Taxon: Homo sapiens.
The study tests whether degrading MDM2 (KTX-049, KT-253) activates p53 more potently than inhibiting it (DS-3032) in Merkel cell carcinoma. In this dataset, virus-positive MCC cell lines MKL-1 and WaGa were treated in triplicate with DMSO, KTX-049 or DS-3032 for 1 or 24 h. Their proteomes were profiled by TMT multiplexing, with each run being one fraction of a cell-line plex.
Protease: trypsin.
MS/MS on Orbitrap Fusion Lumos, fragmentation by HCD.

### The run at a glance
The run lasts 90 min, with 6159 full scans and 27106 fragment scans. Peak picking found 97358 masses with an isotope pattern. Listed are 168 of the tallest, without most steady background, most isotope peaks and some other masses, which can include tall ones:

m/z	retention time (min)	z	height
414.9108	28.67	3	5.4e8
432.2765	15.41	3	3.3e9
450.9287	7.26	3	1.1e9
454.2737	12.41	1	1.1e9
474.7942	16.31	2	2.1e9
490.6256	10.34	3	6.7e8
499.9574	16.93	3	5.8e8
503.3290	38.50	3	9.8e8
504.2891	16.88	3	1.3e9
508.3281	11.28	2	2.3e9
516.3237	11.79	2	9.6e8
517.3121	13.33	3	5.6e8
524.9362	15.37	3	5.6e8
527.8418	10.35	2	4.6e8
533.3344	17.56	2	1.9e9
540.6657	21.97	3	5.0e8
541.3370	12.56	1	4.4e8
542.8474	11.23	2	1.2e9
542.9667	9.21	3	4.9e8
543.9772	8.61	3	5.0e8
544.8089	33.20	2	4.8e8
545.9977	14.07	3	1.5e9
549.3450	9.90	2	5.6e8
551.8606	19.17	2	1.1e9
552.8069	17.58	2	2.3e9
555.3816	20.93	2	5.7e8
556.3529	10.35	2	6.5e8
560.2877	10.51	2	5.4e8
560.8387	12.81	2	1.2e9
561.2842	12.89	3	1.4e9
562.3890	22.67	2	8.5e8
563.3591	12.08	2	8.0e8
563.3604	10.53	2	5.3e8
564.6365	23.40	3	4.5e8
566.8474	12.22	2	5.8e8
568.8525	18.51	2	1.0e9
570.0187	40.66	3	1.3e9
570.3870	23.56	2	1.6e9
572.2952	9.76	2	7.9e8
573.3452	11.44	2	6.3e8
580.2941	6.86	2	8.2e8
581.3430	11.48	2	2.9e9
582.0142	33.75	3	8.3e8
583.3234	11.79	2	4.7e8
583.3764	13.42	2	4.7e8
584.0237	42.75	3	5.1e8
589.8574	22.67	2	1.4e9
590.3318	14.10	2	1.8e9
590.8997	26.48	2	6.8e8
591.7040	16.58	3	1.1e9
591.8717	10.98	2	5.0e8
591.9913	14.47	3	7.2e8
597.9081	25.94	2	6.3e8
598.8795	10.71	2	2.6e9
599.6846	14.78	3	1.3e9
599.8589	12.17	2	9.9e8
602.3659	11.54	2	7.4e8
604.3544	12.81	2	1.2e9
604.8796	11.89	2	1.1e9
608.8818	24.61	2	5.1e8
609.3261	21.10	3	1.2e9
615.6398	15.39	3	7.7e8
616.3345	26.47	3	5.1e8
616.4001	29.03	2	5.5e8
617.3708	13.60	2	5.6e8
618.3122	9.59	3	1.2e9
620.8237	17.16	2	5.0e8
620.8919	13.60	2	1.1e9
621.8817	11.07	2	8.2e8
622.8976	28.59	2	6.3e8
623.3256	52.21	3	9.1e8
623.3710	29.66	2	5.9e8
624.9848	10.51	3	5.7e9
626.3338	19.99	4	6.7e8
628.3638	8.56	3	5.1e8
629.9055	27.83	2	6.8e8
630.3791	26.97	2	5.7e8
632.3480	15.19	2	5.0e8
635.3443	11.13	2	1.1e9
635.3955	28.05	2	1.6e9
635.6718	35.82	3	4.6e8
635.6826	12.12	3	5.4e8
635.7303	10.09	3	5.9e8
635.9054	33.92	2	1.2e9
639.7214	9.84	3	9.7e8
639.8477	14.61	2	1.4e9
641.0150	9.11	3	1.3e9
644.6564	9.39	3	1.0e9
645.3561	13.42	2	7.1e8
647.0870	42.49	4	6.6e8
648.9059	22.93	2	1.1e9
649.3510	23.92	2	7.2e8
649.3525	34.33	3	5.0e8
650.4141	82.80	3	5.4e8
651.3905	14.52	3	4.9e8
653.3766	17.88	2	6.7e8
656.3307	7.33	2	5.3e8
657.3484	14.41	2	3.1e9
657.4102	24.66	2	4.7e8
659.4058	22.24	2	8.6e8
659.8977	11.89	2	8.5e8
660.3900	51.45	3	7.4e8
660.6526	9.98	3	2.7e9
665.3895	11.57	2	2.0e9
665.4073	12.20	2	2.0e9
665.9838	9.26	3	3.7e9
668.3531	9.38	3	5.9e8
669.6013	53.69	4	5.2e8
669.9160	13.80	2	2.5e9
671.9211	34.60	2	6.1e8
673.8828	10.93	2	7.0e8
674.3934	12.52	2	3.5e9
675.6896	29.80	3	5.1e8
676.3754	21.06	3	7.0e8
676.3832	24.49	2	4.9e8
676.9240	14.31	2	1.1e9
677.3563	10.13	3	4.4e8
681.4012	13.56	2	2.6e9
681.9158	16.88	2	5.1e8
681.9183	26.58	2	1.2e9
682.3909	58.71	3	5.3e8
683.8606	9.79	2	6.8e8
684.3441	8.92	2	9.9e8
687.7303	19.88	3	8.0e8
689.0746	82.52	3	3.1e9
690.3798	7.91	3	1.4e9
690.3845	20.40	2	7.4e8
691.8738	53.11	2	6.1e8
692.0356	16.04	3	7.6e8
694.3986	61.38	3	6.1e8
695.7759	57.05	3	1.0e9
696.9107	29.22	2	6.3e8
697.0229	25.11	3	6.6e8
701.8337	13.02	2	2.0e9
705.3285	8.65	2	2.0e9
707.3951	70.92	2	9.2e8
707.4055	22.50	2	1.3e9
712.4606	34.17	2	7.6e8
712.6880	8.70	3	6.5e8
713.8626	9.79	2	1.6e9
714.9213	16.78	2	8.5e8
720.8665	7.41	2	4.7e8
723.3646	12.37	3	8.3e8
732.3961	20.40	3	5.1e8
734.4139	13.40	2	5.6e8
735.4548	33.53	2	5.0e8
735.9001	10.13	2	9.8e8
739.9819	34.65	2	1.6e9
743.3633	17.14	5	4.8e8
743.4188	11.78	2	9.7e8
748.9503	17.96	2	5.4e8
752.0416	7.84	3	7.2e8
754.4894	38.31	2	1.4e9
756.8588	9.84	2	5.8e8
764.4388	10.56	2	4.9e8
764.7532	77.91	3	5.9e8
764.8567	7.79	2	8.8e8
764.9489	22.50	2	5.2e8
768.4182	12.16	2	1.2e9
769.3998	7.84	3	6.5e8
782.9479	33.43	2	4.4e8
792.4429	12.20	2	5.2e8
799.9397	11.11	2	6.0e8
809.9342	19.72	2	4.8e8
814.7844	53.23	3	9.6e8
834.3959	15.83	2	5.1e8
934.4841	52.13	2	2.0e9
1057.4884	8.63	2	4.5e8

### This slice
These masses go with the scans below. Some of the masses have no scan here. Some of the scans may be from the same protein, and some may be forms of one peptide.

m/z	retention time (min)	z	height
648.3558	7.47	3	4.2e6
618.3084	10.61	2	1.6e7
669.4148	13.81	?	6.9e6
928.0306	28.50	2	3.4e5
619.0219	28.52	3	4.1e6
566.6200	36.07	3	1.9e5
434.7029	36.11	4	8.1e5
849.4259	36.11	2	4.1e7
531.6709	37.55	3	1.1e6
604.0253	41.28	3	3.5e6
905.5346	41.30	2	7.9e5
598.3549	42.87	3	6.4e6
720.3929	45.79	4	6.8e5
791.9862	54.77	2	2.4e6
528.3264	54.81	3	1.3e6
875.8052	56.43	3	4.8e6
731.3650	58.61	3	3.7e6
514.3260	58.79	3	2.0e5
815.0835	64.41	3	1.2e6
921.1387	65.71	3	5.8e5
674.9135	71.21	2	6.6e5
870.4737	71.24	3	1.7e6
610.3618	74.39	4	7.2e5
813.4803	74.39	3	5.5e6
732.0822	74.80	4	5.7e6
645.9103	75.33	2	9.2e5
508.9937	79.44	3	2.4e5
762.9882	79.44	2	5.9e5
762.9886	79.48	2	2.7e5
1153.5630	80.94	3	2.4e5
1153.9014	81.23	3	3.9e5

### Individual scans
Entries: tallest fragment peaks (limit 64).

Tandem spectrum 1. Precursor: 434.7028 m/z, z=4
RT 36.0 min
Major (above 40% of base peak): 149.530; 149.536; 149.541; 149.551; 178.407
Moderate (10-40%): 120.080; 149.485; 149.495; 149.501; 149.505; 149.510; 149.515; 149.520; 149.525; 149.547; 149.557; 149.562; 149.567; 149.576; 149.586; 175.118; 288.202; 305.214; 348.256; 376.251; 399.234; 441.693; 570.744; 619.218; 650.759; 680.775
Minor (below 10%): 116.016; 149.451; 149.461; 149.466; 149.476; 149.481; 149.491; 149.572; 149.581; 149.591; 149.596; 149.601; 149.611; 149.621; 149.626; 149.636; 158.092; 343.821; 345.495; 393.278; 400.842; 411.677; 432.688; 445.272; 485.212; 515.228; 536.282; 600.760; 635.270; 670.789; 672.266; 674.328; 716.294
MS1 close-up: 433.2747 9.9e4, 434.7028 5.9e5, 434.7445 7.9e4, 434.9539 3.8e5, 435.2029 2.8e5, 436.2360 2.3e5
Proposed peptide: [+304.2071]-AC[+57.0215]GNFGIPC[+57.0215]ELR, carrying a calcium ion in place of two protons (+37.947 Da) at an undetermined site
Posterior probability: 90%
Matched peaks: {"120.08": "imm(F)", "158.09": "y1-NH3", "175.12": "y1", "288.20": "y2", "305.21": "intact tag", "348.26": "a1", "376.25": "b1", "432.69": "y7-H2O^2", "441.69": "y7^2", "515.23": "y8^2", "536.28": "b2", "600.76": "y10^2", "672.27": "y11-NH3^2", "680.78": "y11^2"}

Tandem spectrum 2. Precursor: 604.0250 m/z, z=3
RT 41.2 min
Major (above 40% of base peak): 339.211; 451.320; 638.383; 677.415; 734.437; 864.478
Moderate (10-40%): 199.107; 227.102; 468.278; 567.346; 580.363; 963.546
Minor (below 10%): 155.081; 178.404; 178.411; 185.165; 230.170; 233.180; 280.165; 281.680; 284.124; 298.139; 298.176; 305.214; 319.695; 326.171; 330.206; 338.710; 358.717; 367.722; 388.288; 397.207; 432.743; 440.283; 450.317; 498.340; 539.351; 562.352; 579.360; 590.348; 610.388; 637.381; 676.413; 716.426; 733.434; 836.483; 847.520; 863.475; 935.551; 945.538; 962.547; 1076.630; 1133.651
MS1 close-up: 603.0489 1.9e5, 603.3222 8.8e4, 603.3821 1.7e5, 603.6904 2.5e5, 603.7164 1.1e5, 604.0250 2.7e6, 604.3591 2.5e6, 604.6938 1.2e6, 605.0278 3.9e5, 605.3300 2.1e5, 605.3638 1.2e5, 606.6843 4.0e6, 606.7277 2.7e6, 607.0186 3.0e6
Proposed peptide: [+304.2071]-YVAPEVLGPEK[+304.2071]
Posterior probability: 99%
Matched peaks: {"155.08": "GP internal", "199.11": "PE-CO internal", "227.10": "PE internal", "281.68": "y2-H2O^2", "284.12": "GPE internal", "298.14": "APE internal", "305.21": "intact tag", "326.17": "PEV internal", "330.21": "y3-H2O^2", "339.21": "y3^2", "358.72": "y4-H2O^2", "367.72": "y4^2", "397.21": "VAPE internal", "440.28": "a1", "451.32": "y1", "468.28": "b1", "539.35": "a2", "562.35": "y2-H2O", "567.35": "b2", "580.36": "y2", "610.39": "a3", "638.38": "b3", "677.42": "y3", "716.43": "y4-H2O", "734.44": "y4", "836.48": "a5", "847.52": "y5", "864.48": "b5", "935.55": "a6", "945.54": "b6-H2O", "963.55": "b6", "1076.63": "b7", "1133.65": "b8"}

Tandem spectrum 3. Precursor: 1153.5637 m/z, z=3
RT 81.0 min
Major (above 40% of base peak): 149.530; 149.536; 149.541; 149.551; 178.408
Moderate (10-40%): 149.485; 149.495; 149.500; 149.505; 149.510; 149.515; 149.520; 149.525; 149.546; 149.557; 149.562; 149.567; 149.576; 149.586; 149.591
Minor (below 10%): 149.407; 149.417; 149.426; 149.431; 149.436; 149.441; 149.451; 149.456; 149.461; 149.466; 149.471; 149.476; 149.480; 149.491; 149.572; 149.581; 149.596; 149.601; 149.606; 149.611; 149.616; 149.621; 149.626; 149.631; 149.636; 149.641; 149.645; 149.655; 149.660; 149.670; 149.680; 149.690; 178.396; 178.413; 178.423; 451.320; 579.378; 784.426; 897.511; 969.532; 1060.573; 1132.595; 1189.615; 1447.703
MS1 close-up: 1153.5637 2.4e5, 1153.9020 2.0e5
Proposed peptide: [+304.2071]-HLNDIYEEEPFNFQM[+15.9949]VYNEFQK[+304.2071]
Posterior probability: 90%
Matched peaks: {"451.32": "y1", "579.38": "y2", "784.43": "b4", "897.51": "b5", "969.53": "y5", "1060.57": "b6", "1132.60": "y6", "1189.62": "b7", "1447.70": "b9"}

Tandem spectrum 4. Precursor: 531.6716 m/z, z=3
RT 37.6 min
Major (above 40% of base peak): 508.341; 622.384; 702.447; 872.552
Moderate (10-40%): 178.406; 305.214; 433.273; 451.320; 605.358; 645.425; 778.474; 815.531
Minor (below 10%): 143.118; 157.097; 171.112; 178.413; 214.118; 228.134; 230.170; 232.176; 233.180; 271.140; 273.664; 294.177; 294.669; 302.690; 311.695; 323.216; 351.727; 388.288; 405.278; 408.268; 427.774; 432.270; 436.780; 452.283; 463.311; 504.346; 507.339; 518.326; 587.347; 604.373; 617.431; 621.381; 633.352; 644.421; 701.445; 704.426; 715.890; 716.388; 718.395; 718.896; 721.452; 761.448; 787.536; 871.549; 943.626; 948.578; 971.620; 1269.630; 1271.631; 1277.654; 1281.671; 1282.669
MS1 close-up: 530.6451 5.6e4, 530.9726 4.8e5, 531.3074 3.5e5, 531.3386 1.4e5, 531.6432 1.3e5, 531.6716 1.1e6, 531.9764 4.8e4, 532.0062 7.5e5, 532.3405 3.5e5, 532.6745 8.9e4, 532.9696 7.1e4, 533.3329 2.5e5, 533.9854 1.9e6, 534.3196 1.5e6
Proposed peptide: [+304.2071]-QVLGLGVNGK[+304.2071]
Posterior probability: 99%
Matched peaks: {"143.12": "LG-CO internal", "157.10": "GV internal", "171.11": "LG internal", "214.12": "VN internal", "228.13": "GLG internal", "271.14": "GVN internal", "305.21": "intact tag", "311.70": "y3^2", "405.28": "a1", "433.27": "b1", "451.32": "y1", "504.35": "a2", "508.34": "y2", "604.37": "y3-H2O", "605.36": "y3-NH3", "617.43": "a3", "622.38": "y3", "645.43": "b3", "702.45": "b4", "704.43": "y4-NH3", "721.45": "y4", "761.45": "y5-NH3", "778.47": "y5", "787.54": "a5", "815.53": "b5", "872.55": "b6", "943.63": "a7", "948.58": "y7", "971.62": "b7"}

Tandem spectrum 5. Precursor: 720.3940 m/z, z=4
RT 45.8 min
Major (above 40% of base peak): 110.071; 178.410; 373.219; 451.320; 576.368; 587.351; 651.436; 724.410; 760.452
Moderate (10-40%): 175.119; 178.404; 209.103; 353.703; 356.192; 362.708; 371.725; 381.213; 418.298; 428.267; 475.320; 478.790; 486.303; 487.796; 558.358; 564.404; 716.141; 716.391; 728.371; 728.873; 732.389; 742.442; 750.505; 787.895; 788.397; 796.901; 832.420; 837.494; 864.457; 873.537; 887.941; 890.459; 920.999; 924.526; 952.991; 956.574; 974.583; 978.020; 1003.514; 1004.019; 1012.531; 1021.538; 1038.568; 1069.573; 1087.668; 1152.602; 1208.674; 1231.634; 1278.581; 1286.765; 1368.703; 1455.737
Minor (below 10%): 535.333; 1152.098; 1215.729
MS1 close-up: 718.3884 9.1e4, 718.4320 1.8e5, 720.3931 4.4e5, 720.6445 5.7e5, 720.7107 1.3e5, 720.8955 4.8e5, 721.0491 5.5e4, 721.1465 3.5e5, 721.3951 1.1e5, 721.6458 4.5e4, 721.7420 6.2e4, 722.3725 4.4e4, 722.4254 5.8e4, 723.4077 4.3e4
Proposed peptide: [+304.2071]-LGTPSLTLQAHSC[+57.0215]GINSLHTLPTR
Posterior probability: 99%
Matched peaks: {"110.07": "imm(H)", "175.12": "y1", "209.10": "AH internal", "353.70": "y6-H2O^2", "356.19": "y3-NH3", "362.71": "y6^2", "373.22": "y3", "418.30": "b1", "475.32": "b2", "486.30": "y4", "558.36": "b3-H2O", "576.37": "b3", "587.35": "y5", "716.14": "p-NH3^4", "716.39": "p-NH3^4+i", "724.41": "y6", "728.37": "y13^2", "728.87": "y13^2+i", "742.44": "b5-H2O", "760.45": "b5", "787.90": "y14-H2O^2", "788.40": "y14-H2O^2+i", "796.90": "y14^2", "832.42": "y15^2", "837.49": "y7", "864.46": "b14^2", "873.54": "b6", "887.94": "y16-NH3^2", "921.00": "b15^2", "924.53": "y8", "952.99": "y17^2", "956.57": "b7-H2O", "974.58": "b7", "978.02": "b16^2", "1003.51": "y18^2", "1004.02": "y18^2+i", "1012.53": "b17-H2O^2", "1021.54": "b17^2", "1038.57": "y9", "1069.57": "b18-NH3^2", "1087.67": "b8", "1152.10": "y21^2", "1152.60": "y21^2+i", "1208.67": "y11", "1215.73": "b9", "1286.77": "b10", "1368.70": "y12", "1455.74": "y13"}

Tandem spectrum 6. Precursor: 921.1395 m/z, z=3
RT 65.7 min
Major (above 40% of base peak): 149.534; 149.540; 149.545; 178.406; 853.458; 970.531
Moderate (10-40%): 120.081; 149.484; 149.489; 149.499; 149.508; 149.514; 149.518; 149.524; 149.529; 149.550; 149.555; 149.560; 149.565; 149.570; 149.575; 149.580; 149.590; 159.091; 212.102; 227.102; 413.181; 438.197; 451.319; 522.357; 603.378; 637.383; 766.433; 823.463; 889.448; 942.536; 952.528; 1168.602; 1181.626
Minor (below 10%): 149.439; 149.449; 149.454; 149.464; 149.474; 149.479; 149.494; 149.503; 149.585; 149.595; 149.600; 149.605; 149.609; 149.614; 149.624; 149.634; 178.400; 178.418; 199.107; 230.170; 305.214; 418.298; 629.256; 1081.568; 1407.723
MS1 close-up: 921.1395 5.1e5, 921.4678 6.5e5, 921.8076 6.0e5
Proposed peptide: [+304.2071]-LGQYGFPNPEWSEVSEDAK[+304.2071]
Posterior probability: 99%
Matched peaks: {"120.08": "imm(F)", "159.09": "imm(W)", "305.21": "intact tag", "413.18": "PEW internal", "418.30": "b1", "438.20": "PNPE internal", "451.32": "y1", "522.36": "y2", "603.38": "b3", "629.26": "PEWSE internal", "637.38": "y3", "823.46": "b5", "853.46": "y5", "942.54": "a6", "952.53": "y6", "970.53": "b6", "1081.57": "y7", "1168.60": "y8", "1181.63": "b8", "1407.72": "b10"}

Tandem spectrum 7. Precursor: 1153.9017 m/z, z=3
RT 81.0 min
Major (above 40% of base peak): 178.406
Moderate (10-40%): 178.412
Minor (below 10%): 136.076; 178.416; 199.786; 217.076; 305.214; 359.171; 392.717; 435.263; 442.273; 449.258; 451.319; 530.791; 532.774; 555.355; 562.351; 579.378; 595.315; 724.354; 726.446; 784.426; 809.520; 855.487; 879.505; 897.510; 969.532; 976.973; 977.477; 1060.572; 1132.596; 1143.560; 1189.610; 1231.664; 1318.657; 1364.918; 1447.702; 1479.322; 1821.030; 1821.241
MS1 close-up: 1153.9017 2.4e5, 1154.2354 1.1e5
Proposed peptide: [+304.2071]-HLNDIYEEEPFNFQM[+15.9949]VYNEFQK[+304.2071] as its M+1 isotope
Posterior probability: 98%
Matched peaks: {"136.08": "imm(Y)", "305.21": "intact tag", "359.17": "PFN internal", "392.72": "b4^2", "442.27": "b1", "449.26": "b5^2", "451.32": "y1", "530.79": "b6^2", "555.36": "b2", "562.35": "y2-NH3", "579.38": "y2", "595.32": "b7^2", "724.35": "b9^2", "726.45": "y3", "784.43": "b4", "855.49": "y4", "879.51": "b5-H2O", "897.51": "b5", "969.53": "y5", "976.97": "b13^2", "977.48": "b13^2+i", "1060.57": "b6", "1132.60": "y6", "1189.61": "b7", "1231.66": "y7", "1318.66": "b8", "1447.70": "b9"}

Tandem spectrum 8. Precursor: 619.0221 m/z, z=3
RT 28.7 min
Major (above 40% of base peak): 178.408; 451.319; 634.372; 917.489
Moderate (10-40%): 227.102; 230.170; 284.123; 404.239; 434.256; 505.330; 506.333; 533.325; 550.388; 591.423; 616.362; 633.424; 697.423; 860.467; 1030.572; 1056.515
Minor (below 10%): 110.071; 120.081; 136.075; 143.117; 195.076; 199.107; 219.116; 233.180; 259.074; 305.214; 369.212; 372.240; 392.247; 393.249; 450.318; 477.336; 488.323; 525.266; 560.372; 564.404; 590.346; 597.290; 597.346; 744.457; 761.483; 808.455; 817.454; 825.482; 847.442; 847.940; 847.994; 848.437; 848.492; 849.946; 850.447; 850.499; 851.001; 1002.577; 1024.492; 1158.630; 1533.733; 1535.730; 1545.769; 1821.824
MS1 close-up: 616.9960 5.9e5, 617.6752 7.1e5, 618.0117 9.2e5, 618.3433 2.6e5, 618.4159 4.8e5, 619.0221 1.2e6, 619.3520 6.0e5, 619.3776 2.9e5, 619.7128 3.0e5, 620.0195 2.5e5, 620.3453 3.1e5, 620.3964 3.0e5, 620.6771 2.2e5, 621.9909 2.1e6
Proposed peptide: [+304.2071]-EVTPEGLQM[+15.9949]VK[+304.2071]
Posterior probability: 99%
Matched peaks: {"199.11": "TP internal", "227.10": "PE internal", "284.12": "PEG internal", "305.21": "intact tag", "434.26": "b1", "451.32": "y1", "505.33": "a2", "525.27": "PEGLQ internal", "533.33": "b2", "550.39": "y2", "616.36": "b3-H2O", "633.42": "y3-CH4SO", "634.37": "b3", "697.42": "y3", "761.48": "y4-CH4SO", "808.46": "y4-NH3", "825.48": "y4", "860.47": "b5", "917.49": "b6", "1002.58": "a7", "1030.57": "b7", "1158.63": "b8"}

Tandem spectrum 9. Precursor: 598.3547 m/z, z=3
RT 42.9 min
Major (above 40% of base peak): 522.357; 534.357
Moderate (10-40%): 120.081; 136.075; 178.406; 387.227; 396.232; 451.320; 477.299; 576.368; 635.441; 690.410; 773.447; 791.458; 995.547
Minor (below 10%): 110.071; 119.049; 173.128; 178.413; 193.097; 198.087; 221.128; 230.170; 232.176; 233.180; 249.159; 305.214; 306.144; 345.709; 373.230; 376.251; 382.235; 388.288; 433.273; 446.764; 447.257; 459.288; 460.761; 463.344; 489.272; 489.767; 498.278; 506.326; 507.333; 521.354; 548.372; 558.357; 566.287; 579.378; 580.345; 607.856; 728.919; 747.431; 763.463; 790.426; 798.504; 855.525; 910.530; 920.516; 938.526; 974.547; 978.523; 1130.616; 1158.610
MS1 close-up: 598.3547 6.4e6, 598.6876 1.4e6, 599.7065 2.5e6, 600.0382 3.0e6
Proposed peptide: [+304.2071]-ATVNTFGYIAK[+304.2071]
Posterior probability: 99%
Matched peaks: {"120.08": "imm(F)", "136.08": "imm(Y)", "305.21": "intact tag", "306.14": "TFG internal", "376.25": "b1", "451.32": "y1", "459.29": "b2-H2O", "477.30": "b2", "522.36": "y2", "548.37": "a3", "558.36": "b3-H2O", "576.37": "b3", "635.44": "y3", "690.41": "b4", "763.46": "a5", "773.45": "b5-H2O", "791.46": "b5", "798.50": "y4", "855.53": "y5", "910.53": "a6", "920.52": "b6-H2O", "938.53": "b6", "978.52": "b7-NH3", "995.55": "b7", "1130.62": "a8", "1158.61": "b8"}

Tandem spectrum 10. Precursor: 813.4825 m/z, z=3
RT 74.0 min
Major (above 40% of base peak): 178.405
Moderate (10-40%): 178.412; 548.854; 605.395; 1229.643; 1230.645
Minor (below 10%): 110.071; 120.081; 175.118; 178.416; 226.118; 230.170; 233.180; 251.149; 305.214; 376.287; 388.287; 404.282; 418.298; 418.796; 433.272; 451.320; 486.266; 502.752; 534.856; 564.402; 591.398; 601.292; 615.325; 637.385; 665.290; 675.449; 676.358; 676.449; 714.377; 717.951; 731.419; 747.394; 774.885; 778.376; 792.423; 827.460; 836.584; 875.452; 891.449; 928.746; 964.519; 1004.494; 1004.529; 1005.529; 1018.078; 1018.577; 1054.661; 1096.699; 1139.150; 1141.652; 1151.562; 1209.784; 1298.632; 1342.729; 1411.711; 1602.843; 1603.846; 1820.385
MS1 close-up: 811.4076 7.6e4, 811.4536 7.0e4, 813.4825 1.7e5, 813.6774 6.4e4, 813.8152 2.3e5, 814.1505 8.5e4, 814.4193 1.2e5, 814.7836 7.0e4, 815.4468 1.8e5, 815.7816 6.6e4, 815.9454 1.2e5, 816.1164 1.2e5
Proposed peptide: [+304.2071]-VK[+304.2071]PYLPQIC[+57.0215]GTVLWR
Posterior probability: 99%
Matched peaks: {"175.12": "y1", "305.21": "intact tag", "376.29": "a1", "404.28": "b1", "418.80": "b2^2", "548.85": "b4^2", "605.40": "b5^2", "615.33": "y10^2", "717.95": "b7^2", "731.42": "y6", "836.58": "b2", "891.45": "y7", "1004.53": "y8", "1005.53": "y8+i", "1018.08": "y14^2", "1018.58": "y14^2+i", "1096.70": "b4", "1209.78": "b5", "1229.64": "y10", "1230.65": "y10+i", "1342.73": "y11", "1602.84": "y13", "1603.85": "y13+i"}

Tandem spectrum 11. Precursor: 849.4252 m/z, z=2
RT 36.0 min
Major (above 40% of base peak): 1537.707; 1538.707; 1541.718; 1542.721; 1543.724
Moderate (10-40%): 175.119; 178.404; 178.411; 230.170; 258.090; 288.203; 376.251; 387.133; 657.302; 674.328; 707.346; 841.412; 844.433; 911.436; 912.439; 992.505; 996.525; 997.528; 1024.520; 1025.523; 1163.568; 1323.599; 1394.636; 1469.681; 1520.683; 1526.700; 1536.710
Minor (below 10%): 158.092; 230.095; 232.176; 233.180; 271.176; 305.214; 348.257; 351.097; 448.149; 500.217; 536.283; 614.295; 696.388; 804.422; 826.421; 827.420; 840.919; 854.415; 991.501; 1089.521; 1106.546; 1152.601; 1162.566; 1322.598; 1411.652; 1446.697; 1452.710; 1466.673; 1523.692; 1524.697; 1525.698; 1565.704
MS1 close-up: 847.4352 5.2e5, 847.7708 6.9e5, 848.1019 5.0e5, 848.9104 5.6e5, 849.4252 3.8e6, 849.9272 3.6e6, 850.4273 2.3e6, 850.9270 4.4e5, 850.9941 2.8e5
Against scan 1, this peptide measures about 37.95 Da lighter. The peaks in common include scan 1's b1, b2, y1 and y2.
Proposed peptide: [+304.2071]-AC[+57.0215]GNFGIPC[+57.0215]ELR
Posterior probability: 99%
Matched peaks: {"158.09": "y1-NH3", "175.12": "y1", "271.18": "y2-NH3", "288.20": "y2", "305.21": "intact tag", "348.26": "a1", "376.25": "b1", "387.13": "PC[+57.0215]E internal", "500.22": "IPC[+57.0215]E internal", "536.28": "b2", "657.30": "y5-NH3", "674.33": "y5", "707.35": "b4", "826.42": "y7-H2O", "840.92": "p-NH3^2", "844.43": "y7", "854.42": "b5", "911.44": "b6", "912.44": "b6+i", "991.50": "y8", "996.53": "a7", "997.53": "a7+i", "1024.52": "b7", "1025.52": "b7+i", "1162.57": "y10", "1322.60": "y11"}

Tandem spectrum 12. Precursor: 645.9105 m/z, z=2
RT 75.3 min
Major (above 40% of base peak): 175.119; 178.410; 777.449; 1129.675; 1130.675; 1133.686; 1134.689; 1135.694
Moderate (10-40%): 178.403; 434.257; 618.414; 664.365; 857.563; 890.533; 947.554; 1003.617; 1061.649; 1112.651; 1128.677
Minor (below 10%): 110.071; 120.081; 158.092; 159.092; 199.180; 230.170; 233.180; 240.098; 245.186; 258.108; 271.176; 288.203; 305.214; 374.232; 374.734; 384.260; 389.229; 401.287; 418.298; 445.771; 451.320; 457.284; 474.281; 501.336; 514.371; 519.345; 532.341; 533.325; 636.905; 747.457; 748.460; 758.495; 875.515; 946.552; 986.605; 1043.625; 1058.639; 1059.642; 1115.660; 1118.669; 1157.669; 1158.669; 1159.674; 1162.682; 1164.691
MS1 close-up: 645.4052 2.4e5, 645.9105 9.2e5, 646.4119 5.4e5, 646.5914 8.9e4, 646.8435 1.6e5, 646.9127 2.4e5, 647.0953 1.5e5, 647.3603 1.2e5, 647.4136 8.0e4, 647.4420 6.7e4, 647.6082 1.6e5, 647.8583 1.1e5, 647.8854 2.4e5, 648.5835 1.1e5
Proposed peptide: [+304.2071]-EVMLILIR
Posterior probability: 99%
Matched peaks: {"158.09": "y1-NH3", "175.12": "y1", "271.18": "y2-NH3", "288.20": "y2", "305.21": "intact tag", "384.26": "y3-NH3", "401.29": "y3", "434.26": "b1", "457.28": "VMLI internal", "514.37": "y4", "533.33": "b2", "636.91": "p-H2O^2", "664.37": "b3", "758.50": "y6", "777.45": "b4", "857.56": "y7", "890.53": "b5", "1003.62": "b6"}

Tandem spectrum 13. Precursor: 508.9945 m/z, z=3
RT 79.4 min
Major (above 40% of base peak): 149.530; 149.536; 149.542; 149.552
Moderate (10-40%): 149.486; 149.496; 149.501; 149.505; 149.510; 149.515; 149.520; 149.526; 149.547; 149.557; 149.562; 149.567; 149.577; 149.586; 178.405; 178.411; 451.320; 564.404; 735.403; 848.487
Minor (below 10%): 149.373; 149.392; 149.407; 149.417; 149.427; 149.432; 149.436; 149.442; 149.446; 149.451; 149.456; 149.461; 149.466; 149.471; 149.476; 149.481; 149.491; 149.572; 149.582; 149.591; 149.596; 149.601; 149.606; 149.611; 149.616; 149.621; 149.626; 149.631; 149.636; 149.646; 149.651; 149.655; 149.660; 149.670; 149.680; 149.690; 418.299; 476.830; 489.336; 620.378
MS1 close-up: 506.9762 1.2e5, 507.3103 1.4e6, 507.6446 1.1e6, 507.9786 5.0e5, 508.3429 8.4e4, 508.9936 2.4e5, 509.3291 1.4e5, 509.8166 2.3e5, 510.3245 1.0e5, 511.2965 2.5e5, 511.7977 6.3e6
Proposed peptide: [+304.2071]-IAMDLILK[+304.2071]
Posterior probability: 90%
Matched peaks: {"418.30": "b1", "451.32": "y1", "489.34": "b2", "564.40": "y2", "620.38": "b3", "735.40": "b4", "848.49": "b5"}

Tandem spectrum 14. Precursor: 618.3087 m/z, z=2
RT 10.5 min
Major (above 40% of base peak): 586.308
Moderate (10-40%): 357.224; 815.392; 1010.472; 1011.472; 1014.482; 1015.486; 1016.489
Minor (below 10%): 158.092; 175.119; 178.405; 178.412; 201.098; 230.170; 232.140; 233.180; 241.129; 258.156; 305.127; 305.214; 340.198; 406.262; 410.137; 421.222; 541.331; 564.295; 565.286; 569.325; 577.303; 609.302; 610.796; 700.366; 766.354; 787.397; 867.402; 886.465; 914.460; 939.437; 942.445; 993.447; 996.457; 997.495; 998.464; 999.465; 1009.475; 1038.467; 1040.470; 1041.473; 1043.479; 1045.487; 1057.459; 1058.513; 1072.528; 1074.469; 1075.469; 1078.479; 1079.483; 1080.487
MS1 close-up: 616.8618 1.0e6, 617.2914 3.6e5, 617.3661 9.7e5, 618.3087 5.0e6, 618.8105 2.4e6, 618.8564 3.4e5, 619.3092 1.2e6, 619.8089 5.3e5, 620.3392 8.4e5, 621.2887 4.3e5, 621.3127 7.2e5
Proposed peptide: [+304.2071]-TYMDVM[+15.9949]R
Posterior probability: 99%
Matched peaks: {"158.09": "y1-NH3", "175.12": "y1", "258.16": "y2-CH4SO", "305.13": "y2-NH3", "305.21": "intact tag", "357.22": "y3-CH4SO", "406.26": "b1", "421.22": "y3", "541.33": "a2", "569.33": "b2", "586.31": "p-CH4SO^2", "609.30": "p-H2O^2", "700.37": "b3", "766.35": "y6-CH4SO", "787.40": "a4", "815.39": "b4", "886.47": "a5", "914.46": "b5", "997.50": "b6-CH4SO", "1043.48": "b6-H2O"}

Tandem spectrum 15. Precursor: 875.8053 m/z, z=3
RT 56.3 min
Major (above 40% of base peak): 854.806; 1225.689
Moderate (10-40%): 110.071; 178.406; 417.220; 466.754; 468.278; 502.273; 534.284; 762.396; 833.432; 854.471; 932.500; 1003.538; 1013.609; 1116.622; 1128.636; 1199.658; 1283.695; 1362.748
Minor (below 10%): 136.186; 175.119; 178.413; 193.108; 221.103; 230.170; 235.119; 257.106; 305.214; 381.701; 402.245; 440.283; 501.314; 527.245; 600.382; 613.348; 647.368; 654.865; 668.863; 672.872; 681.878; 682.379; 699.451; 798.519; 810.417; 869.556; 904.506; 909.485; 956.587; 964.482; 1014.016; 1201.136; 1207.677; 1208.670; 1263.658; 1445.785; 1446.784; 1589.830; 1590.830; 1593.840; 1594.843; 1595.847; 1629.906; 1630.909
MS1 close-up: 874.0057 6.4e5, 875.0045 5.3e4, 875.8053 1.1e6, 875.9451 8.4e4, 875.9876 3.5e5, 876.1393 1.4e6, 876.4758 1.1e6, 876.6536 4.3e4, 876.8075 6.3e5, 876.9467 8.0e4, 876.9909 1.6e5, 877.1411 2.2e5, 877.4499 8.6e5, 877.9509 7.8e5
Proposed peptide: [+304.2071]-NDLDAVALM[+15.9949]HPDGSAVVVVLNR
Posterior probability: 99%
Matched peaks: {"110.07": "imm(H)", "175.12": "y1", "235.12": "HP internal", "305.21": "intact tag", "402.25": "y3", "501.31": "y4", "527.25": "PDGSAV internal", "534.28": "b2", "600.38": "y5", "613.35": "y12^2", "647.37": "b3", "672.87": "y13-H2O^2", "681.88": "y13^2", "682.38": "y13^2+i", "699.45": "y6", "762.40": "b4", "798.52": "y7", "833.43": "b5", "854.47": "p-CH4SO^3", "869.56": "y8", "904.51": "a6", "932.50": "b6", "956.59": "y9", "1003.54": "b7", "1013.61": "y10", "1116.62": "b8", "1128.64": "y11", "1199.66": "b9-CH4SO", "1207.68": "y12-H2O", "1208.67": "y12-NH3", "1225.69": "y12", "1263.66": "b9", "1362.75": "y13", "1445.79": "y14-CH4SO", "1446.78": "y14-CH4SO+i", "1629.91": "y16-CH4SO", "1630.91": "y16-CH4SO+i"}

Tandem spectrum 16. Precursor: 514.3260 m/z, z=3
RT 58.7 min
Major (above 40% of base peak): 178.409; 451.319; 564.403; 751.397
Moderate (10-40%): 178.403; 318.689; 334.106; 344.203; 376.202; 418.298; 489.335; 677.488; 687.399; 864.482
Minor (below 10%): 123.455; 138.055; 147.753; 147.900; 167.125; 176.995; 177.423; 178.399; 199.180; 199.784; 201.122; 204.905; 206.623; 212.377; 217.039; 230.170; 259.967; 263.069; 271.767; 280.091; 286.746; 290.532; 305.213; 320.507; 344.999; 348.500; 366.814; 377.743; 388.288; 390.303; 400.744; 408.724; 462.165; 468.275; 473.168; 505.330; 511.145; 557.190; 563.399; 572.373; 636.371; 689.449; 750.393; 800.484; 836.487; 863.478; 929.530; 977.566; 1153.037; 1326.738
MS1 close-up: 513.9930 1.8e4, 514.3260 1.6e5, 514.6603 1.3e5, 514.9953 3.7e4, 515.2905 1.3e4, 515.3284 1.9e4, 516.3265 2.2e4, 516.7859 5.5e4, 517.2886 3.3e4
Against scan 13, this peptide measures about 15.99 Da heavier. The peaks in common include that scan's b1, b2, y1 and y2. Shifted by that mass: scan 13's b3 to 636.37, b4 to 751.40, b5 to 864.48.
Proposed peptide: [+304.2071]-IAM[+15.9949]DLILK[+304.2071]
Posterior probability: 99%
Matched peaks: {"263.07": "M[+15.9949]D internal", "305.21": "intact tag", "334.11": "AM[+15.9949]D internal", "390.30": "a1", "418.30": "b1", "451.32": "y1", "489.34": "b2", "564.40": "y2", "572.37": "b3-CH4SO", "636.37": "b3", "677.49": "y3", "687.40": "b4-CH4SO", "751.40": "b4", "800.48": "b5-CH4SO", "836.49": "a5", "864.48": "b5", "977.57": "b6"}

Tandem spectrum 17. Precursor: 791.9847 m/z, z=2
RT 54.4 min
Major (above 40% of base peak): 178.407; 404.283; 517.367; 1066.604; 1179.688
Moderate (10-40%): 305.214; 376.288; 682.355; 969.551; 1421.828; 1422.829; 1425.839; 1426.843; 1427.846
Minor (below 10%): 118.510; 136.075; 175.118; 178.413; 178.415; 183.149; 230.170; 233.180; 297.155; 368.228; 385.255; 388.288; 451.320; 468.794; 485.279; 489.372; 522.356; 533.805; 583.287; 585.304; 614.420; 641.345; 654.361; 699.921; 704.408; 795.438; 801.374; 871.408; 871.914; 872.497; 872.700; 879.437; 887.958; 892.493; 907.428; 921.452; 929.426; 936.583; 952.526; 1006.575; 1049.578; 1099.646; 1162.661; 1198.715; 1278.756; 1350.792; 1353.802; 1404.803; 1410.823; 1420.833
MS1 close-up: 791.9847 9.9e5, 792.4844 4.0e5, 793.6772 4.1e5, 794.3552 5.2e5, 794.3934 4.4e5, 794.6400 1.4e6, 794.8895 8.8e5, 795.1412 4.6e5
Proposed peptide: [+304.2071]-VLPPPAGYVPIR
Posterior probability: 99%
Matched peaks: {"136.08": "imm(Y)", "175.12": "y1", "305.21": "intact tag", "368.23": "y3-NH3", "376.29": "a1", "385.26": "y3", "404.28": "b1", "485.28": "y9^2", "489.37": "a2", "517.37": "b2", "533.81": "y10^2", "583.29": "PPPAGY internal", "585.30": "PPAGYV internal", "614.42": "b3", "704.41": "y6", "872.50": "y8", "936.58": "b7", "952.53": "y9-NH3", "969.55": "y9", "1049.58": "y10-NH3", "1066.60": "y10", "1099.65": "b8", "1162.66": "y11-NH3", "1179.69": "y11", "1198.72": "b9"}

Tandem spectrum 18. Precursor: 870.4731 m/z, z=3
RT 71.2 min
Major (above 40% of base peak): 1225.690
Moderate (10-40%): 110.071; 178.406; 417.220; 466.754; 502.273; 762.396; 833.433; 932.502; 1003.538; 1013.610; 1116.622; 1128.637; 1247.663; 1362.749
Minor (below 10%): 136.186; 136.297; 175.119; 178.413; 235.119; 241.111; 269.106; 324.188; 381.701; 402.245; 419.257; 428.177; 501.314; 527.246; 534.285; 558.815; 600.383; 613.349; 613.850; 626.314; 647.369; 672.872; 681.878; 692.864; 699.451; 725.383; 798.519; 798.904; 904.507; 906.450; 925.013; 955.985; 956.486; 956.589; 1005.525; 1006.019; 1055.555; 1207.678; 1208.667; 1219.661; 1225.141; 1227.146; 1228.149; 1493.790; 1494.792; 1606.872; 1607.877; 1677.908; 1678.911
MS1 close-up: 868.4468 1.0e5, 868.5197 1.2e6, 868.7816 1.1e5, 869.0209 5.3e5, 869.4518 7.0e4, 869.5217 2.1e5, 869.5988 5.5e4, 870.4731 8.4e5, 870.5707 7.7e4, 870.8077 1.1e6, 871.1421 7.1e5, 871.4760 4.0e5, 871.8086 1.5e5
Against scan 15, this peptide measures about 16.00 Da lighter. The peaks in common include scan 15's y7, y9, y10, y11, y12, y12^2, y13 and y13^2. Shifted by that mass: that scan's b9 to 1247.66.
Proposed peptide: [+304.2071]-NDLDAVALMHPDGSAVVVVLNR
Posterior probability: 99%
Matched peaks: {"110.07": "imm(H)", "175.12": "y1", "235.12": "HP internal", "241.11": "MH-CO internal", "269.11": "MH internal", "402.25": "y3", "419.26": "b1", "428.18": "PDGSA internal", "501.31": "y4", "527.25": "PDGSAV internal", "534.29": "b2", "600.38": "y5", "613.35": "y12^2", "647.37": "b3", "672.87": "y13-H2O^2", "681.88": "y13^2", "692.86": "b10^2", "699.45": "y6", "762.40": "b4", "798.52": "y7", "798.90": "b12^2", "833.43": "b5", "904.51": "a6", "906.45": "b15^2", "932.50": "b6", "955.99": "b16^2", "956.49": "b16^2+i", "956.59": "y9", "1003.54": "b7", "1005.53": "b17^2", "1006.02": "b17^2+i", "1013.61": "y10", "1116.62": "b8", "1128.64": "y11", "1207.68": "y12-H2O", "1208.67": "y12-NH3", "1219.66": "a9", "1225.69": "y12", "1247.66": "b9", "1362.75": "y13", "1493.79": "y14", "1494.79": "y14+i", "1606.87": "y15", "1607.88": "y15+i", "1677.91": "y16", "1678.91": "y16+i"}

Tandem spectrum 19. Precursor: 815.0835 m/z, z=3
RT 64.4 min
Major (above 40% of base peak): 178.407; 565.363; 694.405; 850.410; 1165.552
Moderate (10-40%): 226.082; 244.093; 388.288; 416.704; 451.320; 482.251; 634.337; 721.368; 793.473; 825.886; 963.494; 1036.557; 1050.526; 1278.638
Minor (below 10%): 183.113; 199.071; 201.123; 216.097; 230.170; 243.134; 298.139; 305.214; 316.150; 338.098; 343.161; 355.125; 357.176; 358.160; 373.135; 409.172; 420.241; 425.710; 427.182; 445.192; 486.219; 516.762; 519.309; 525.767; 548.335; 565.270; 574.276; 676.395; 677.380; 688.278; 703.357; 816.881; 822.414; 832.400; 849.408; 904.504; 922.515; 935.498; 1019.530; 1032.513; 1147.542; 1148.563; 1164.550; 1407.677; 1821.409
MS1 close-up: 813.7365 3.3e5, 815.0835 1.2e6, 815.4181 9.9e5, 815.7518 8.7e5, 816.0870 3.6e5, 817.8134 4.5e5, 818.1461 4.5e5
Proposed peptide: [+304.2071]-DVDSEISDLENEVENK[+304.2071]
Posterior probability: 99%
Matched peaks: {"183.11": "IS-H2O internal", "201.12": "IS internal", "216.10": "EN-CO internal", "226.08": "EN-H2O internal", "243.13": "EI internal", "244.09": "EN internal", "298.14": "ISD-H2O internal", "305.21": "intact tag", "316.15": "ISD internal", "343.16": "NEV internal", "355.13": "ENE-H2O internal", "357.18": "LEN internal", "358.16": "DLE internal", "373.14": "ENE internal", "420.24": "b1", "445.19": "DSEI internal", "451.32": "y1", "486.22": "LENE internal", "519.31": "b2", "548.34": "y2-NH3", "565.36": "y2", "634.34": "b3", "676.40": "y3-H2O", "677.38": "y3-NH3", "694.41": "y3", "703.36": "b4-H2O", "721.37": "b4", "793.47": "y4", "822.41": "a5", "832.40": "b5-H2O", "850.41": "b5", "904.50": "y5-H2O", "922.52": "y5", "935.50": "a6", "963.49": "b6", "1019.53": "y6-NH3", "1032.51": "b7-H2O", "1036.56": "y6", "1050.53": "b7", "1147.54": "b8-H2O", "1165.55": "b8", "1278.64": "b9", "1407.68": "b10"}

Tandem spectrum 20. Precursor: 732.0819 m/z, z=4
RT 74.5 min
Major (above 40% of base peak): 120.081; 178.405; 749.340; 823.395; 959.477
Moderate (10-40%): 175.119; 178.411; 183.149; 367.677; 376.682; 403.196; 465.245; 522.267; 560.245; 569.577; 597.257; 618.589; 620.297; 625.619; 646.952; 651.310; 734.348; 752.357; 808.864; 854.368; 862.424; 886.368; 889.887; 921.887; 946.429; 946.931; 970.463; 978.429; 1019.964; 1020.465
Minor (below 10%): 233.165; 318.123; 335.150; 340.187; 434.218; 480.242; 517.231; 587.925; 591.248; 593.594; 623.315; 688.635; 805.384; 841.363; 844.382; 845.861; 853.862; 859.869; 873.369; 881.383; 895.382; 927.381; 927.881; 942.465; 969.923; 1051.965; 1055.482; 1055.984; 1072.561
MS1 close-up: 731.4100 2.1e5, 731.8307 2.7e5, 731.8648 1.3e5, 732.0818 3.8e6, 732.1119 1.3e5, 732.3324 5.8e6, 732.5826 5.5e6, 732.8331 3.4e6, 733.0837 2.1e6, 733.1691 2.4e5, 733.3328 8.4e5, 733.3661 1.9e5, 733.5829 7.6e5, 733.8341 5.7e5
Proposed peptide: [+304.2071]-C[+57.0215]GETAFIAPQC[+57.0215]EM[+15.9949]IPIEWVC[+57.0215]R with a calcium ion in place of two protons (+37.947 Da); the site is not settled
Posterior probability: 90%
Matched peaks: {"120.08": "imm(F)", "175.12": "y1", "318.12": "y2-NH3", "335.15": "y2", "340.19": "PIE internal", "434.22": "y3", "465.25": "b1", "480.24": "y7^2", "522.27": "b2", "620.30": "y4", "623.32": "a3", "651.31": "b3", "734.35": "b4-H2O", "749.34": "y5", "752.36": "b4", "805.38": "b5-H2O", "823.40": "b5", "854.37": "y13-CH4SO^2", "862.42": "y6", "886.37": "y13^2", "889.89": "y14-CH4SO^2", "921.89": "y14^2", "942.47": "a6", "946.43": "y15-CH4SO^2", "946.93": "y15-CH4SO^2+i", "959.48": "y7", "969.92": "y15-NH3^2", "970.46": "b6", "978.43": "y15^2", "1019.96": "y16-CH4SO^2", "1020.47": "y16-CH4SO^2+i", "1051.97": "y16^2", "1072.56": "y8"}

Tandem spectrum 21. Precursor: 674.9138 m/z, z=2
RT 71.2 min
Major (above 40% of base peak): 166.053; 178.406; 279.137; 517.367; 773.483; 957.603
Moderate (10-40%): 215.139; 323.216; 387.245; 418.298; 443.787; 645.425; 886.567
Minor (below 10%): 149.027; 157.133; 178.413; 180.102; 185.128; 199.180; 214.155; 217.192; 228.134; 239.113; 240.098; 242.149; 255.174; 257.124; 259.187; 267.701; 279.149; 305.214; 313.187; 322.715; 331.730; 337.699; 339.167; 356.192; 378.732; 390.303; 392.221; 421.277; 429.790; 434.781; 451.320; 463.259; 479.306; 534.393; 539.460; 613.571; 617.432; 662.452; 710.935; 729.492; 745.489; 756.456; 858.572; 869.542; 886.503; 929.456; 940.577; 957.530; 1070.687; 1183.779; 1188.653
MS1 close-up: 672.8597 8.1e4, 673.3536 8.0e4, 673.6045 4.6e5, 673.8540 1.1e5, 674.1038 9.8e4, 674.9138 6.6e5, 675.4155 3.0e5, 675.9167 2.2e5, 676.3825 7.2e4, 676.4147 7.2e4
Proposed peptide: [+304.2071]-IVQQIAILM[+15.9949]
Posterior probability: 99%
Matched peaks: {"157.13": "IA-CO internal", "166.05": "y1", "185.13": "IA internal", "214.16": "QI-CO internal", "215.14": "y2-CH4SO", "228.13": "VQ internal", "242.15": "QI internal", "257.12": "QQ internal", "279.14": "y2", "305.21": "intact tag", "313.19": "QIA internal", "356.19": "VQQ internal", "390.30": "a1", "392.22": "y3", "418.30": "b1", "463.26": "y4", "517.37": "b2", "617.43": "a3", "645.43": "b3", "745.49": "a4", "756.46": "b4-NH3", "773.48": "b4", "858.57": "a5", "869.54": "b5-NH3", "886.57": "b5", "940.58": "b6-NH3", "957.60": "b6", "1070.69": "b7", "1183.78": "b8"}

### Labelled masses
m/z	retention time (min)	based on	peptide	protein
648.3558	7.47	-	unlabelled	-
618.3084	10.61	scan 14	[+304.2071]-TYMDVM[+15.9949]R	SF3B1
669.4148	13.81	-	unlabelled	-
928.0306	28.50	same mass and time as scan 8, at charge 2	[+304.2071]-EVTPEGLQM[+15.9949]VK[+304.2071]	PAICS
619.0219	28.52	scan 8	[+304.2071]-EVTPEGLQM[+15.9949]VK[+304.2071]	PAICS
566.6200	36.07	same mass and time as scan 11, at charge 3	[+304.2071]-AC[+57.0215]GNFGIPC[+57.0215]ELR	PAICS
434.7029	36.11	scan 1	[+304.2071]-AC[+57.0215]GNFGIPC[+57.0215]ELR, carrying a calcium ion in place of two protons (+37.947 Da) at an undetermined site	PAICS
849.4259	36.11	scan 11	[+304.2071]-AC[+57.0215]GNFGIPC[+57.0215]ELR	PAICS
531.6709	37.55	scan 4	[+304.2071]-QVLGLGVNGK[+304.2071]	MAPKAPK3
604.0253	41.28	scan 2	[+304.2071]-YVAPEVLGPEK[+304.2071]	MAPKAPK3 (or a close relative)
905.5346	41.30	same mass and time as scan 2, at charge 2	[+304.2071]-YVAPEVLGPEK[+304.2071]	MAPKAPK3 (or a close relative)
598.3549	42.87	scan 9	[+304.2071]-ATVNTFGYIAK[+304.2071]	SF3B1
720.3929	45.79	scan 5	[+304.2071]-LGTPSLTLQAHSC[+57.0215]GINSLHTLPTR	WDR6
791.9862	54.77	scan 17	[+304.2071]-VLPPPAGYVPIR	SF3B1
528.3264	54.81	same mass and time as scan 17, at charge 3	[+304.2071]-VLPPPAGYVPIR	SF3B1
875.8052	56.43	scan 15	[+304.2071]-NDLDAVALM[+15.9949]HPDGSAVVVVLNR	GBA1
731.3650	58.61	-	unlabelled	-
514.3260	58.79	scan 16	[+304.2071]-IAM[+15.9949]DLILK[+304.2071]	SMC6
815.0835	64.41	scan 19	[+304.2071]-DVDSEISDLENEVENK[+304.2071]	SMC6
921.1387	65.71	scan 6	[+304.2071]-LGQYGFPNPEWSEVSEDAK[+304.2071]	MAPKAPK3
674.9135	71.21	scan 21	[+304.2071]-IVQQIAILM[+15.9949]	SF3B1
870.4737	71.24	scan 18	[+304.2071]-NDLDAVALMHPDGSAVVVVLNR	GBA1
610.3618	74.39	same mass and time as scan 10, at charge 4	[+304.2071]-VK[+304.2071]PYLPQIC[+57.0215]GTVLWR	SF3B1
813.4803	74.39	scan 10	[+304.2071]-VK[+304.2071]PYLPQIC[+57.0215]GTVLWR	SF3B1
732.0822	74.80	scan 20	[+304.2071]-C[+57.0215]GETAFIAPQC[+57.0215]EM[+15.9949]IPIEWVC[+57.0215]R with a calcium ion in place of two protons (+37.947 Da); the site is not settled	PAICS
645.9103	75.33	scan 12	[+304.2071]-EVMLILIR	SF3B1
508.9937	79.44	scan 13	[+304.2071]-IAMDLILK[+304.2071]	SMC6
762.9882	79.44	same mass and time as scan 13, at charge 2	[+304.2071]-IAMDLILK[+304.2071]	SMC6
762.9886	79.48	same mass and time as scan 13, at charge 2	[+304.2071]-IAMDLILK[+304.2071]	SMC6
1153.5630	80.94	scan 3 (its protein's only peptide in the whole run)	[+304.2071]-HLNDIYEEEPFNFQM[+15.9949]VYNEFQK[+304.2071]	ORC4 (rests on one peptide)
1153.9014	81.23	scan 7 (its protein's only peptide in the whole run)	[+304.2071]-HLNDIYEEEPFNFQM[+15.9949]VYNEFQK[+304.2071] as its M+1 isotope	ORC4 (rests on one peptide)

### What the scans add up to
- Scans 1, 8, 11 and 20: 3 peptides of Bifunctional phosphoribosylaminoimidazole carboxylase/phosphoribosylaminoimidazole succinocarboxamide synthetase (PAICS, P22234). These scans cover residues 81-101, 236-246 and 287-298 of its 425 residues.
- Scans 2, 4 and 6: 3 peptides of MAP kinase-activated protein kinase 3 (MAPKAPK3, Q16644). These scans cover residues 48-57, 208-218 and 260-278 of its 382 residues. 1 of the peptides could also come from a close relative.
- Scans 9, 10, 12, 14, 17 and 21: 6 peptides of Splicing factor 3B subunit 1 (SF3B1, O75533). These scans cover residues 151-157, 414-425, 667-675, 768-775, 925-939 and 1076-1086 of its 1304 residues.
- Scans 13, 16 and 19: 2 peptides of Structural maintenance of chromosomes protein 6 (SMC6, Q96SB8). These scans cover residues 663-678 and 1028-1035 of its 1091 residues.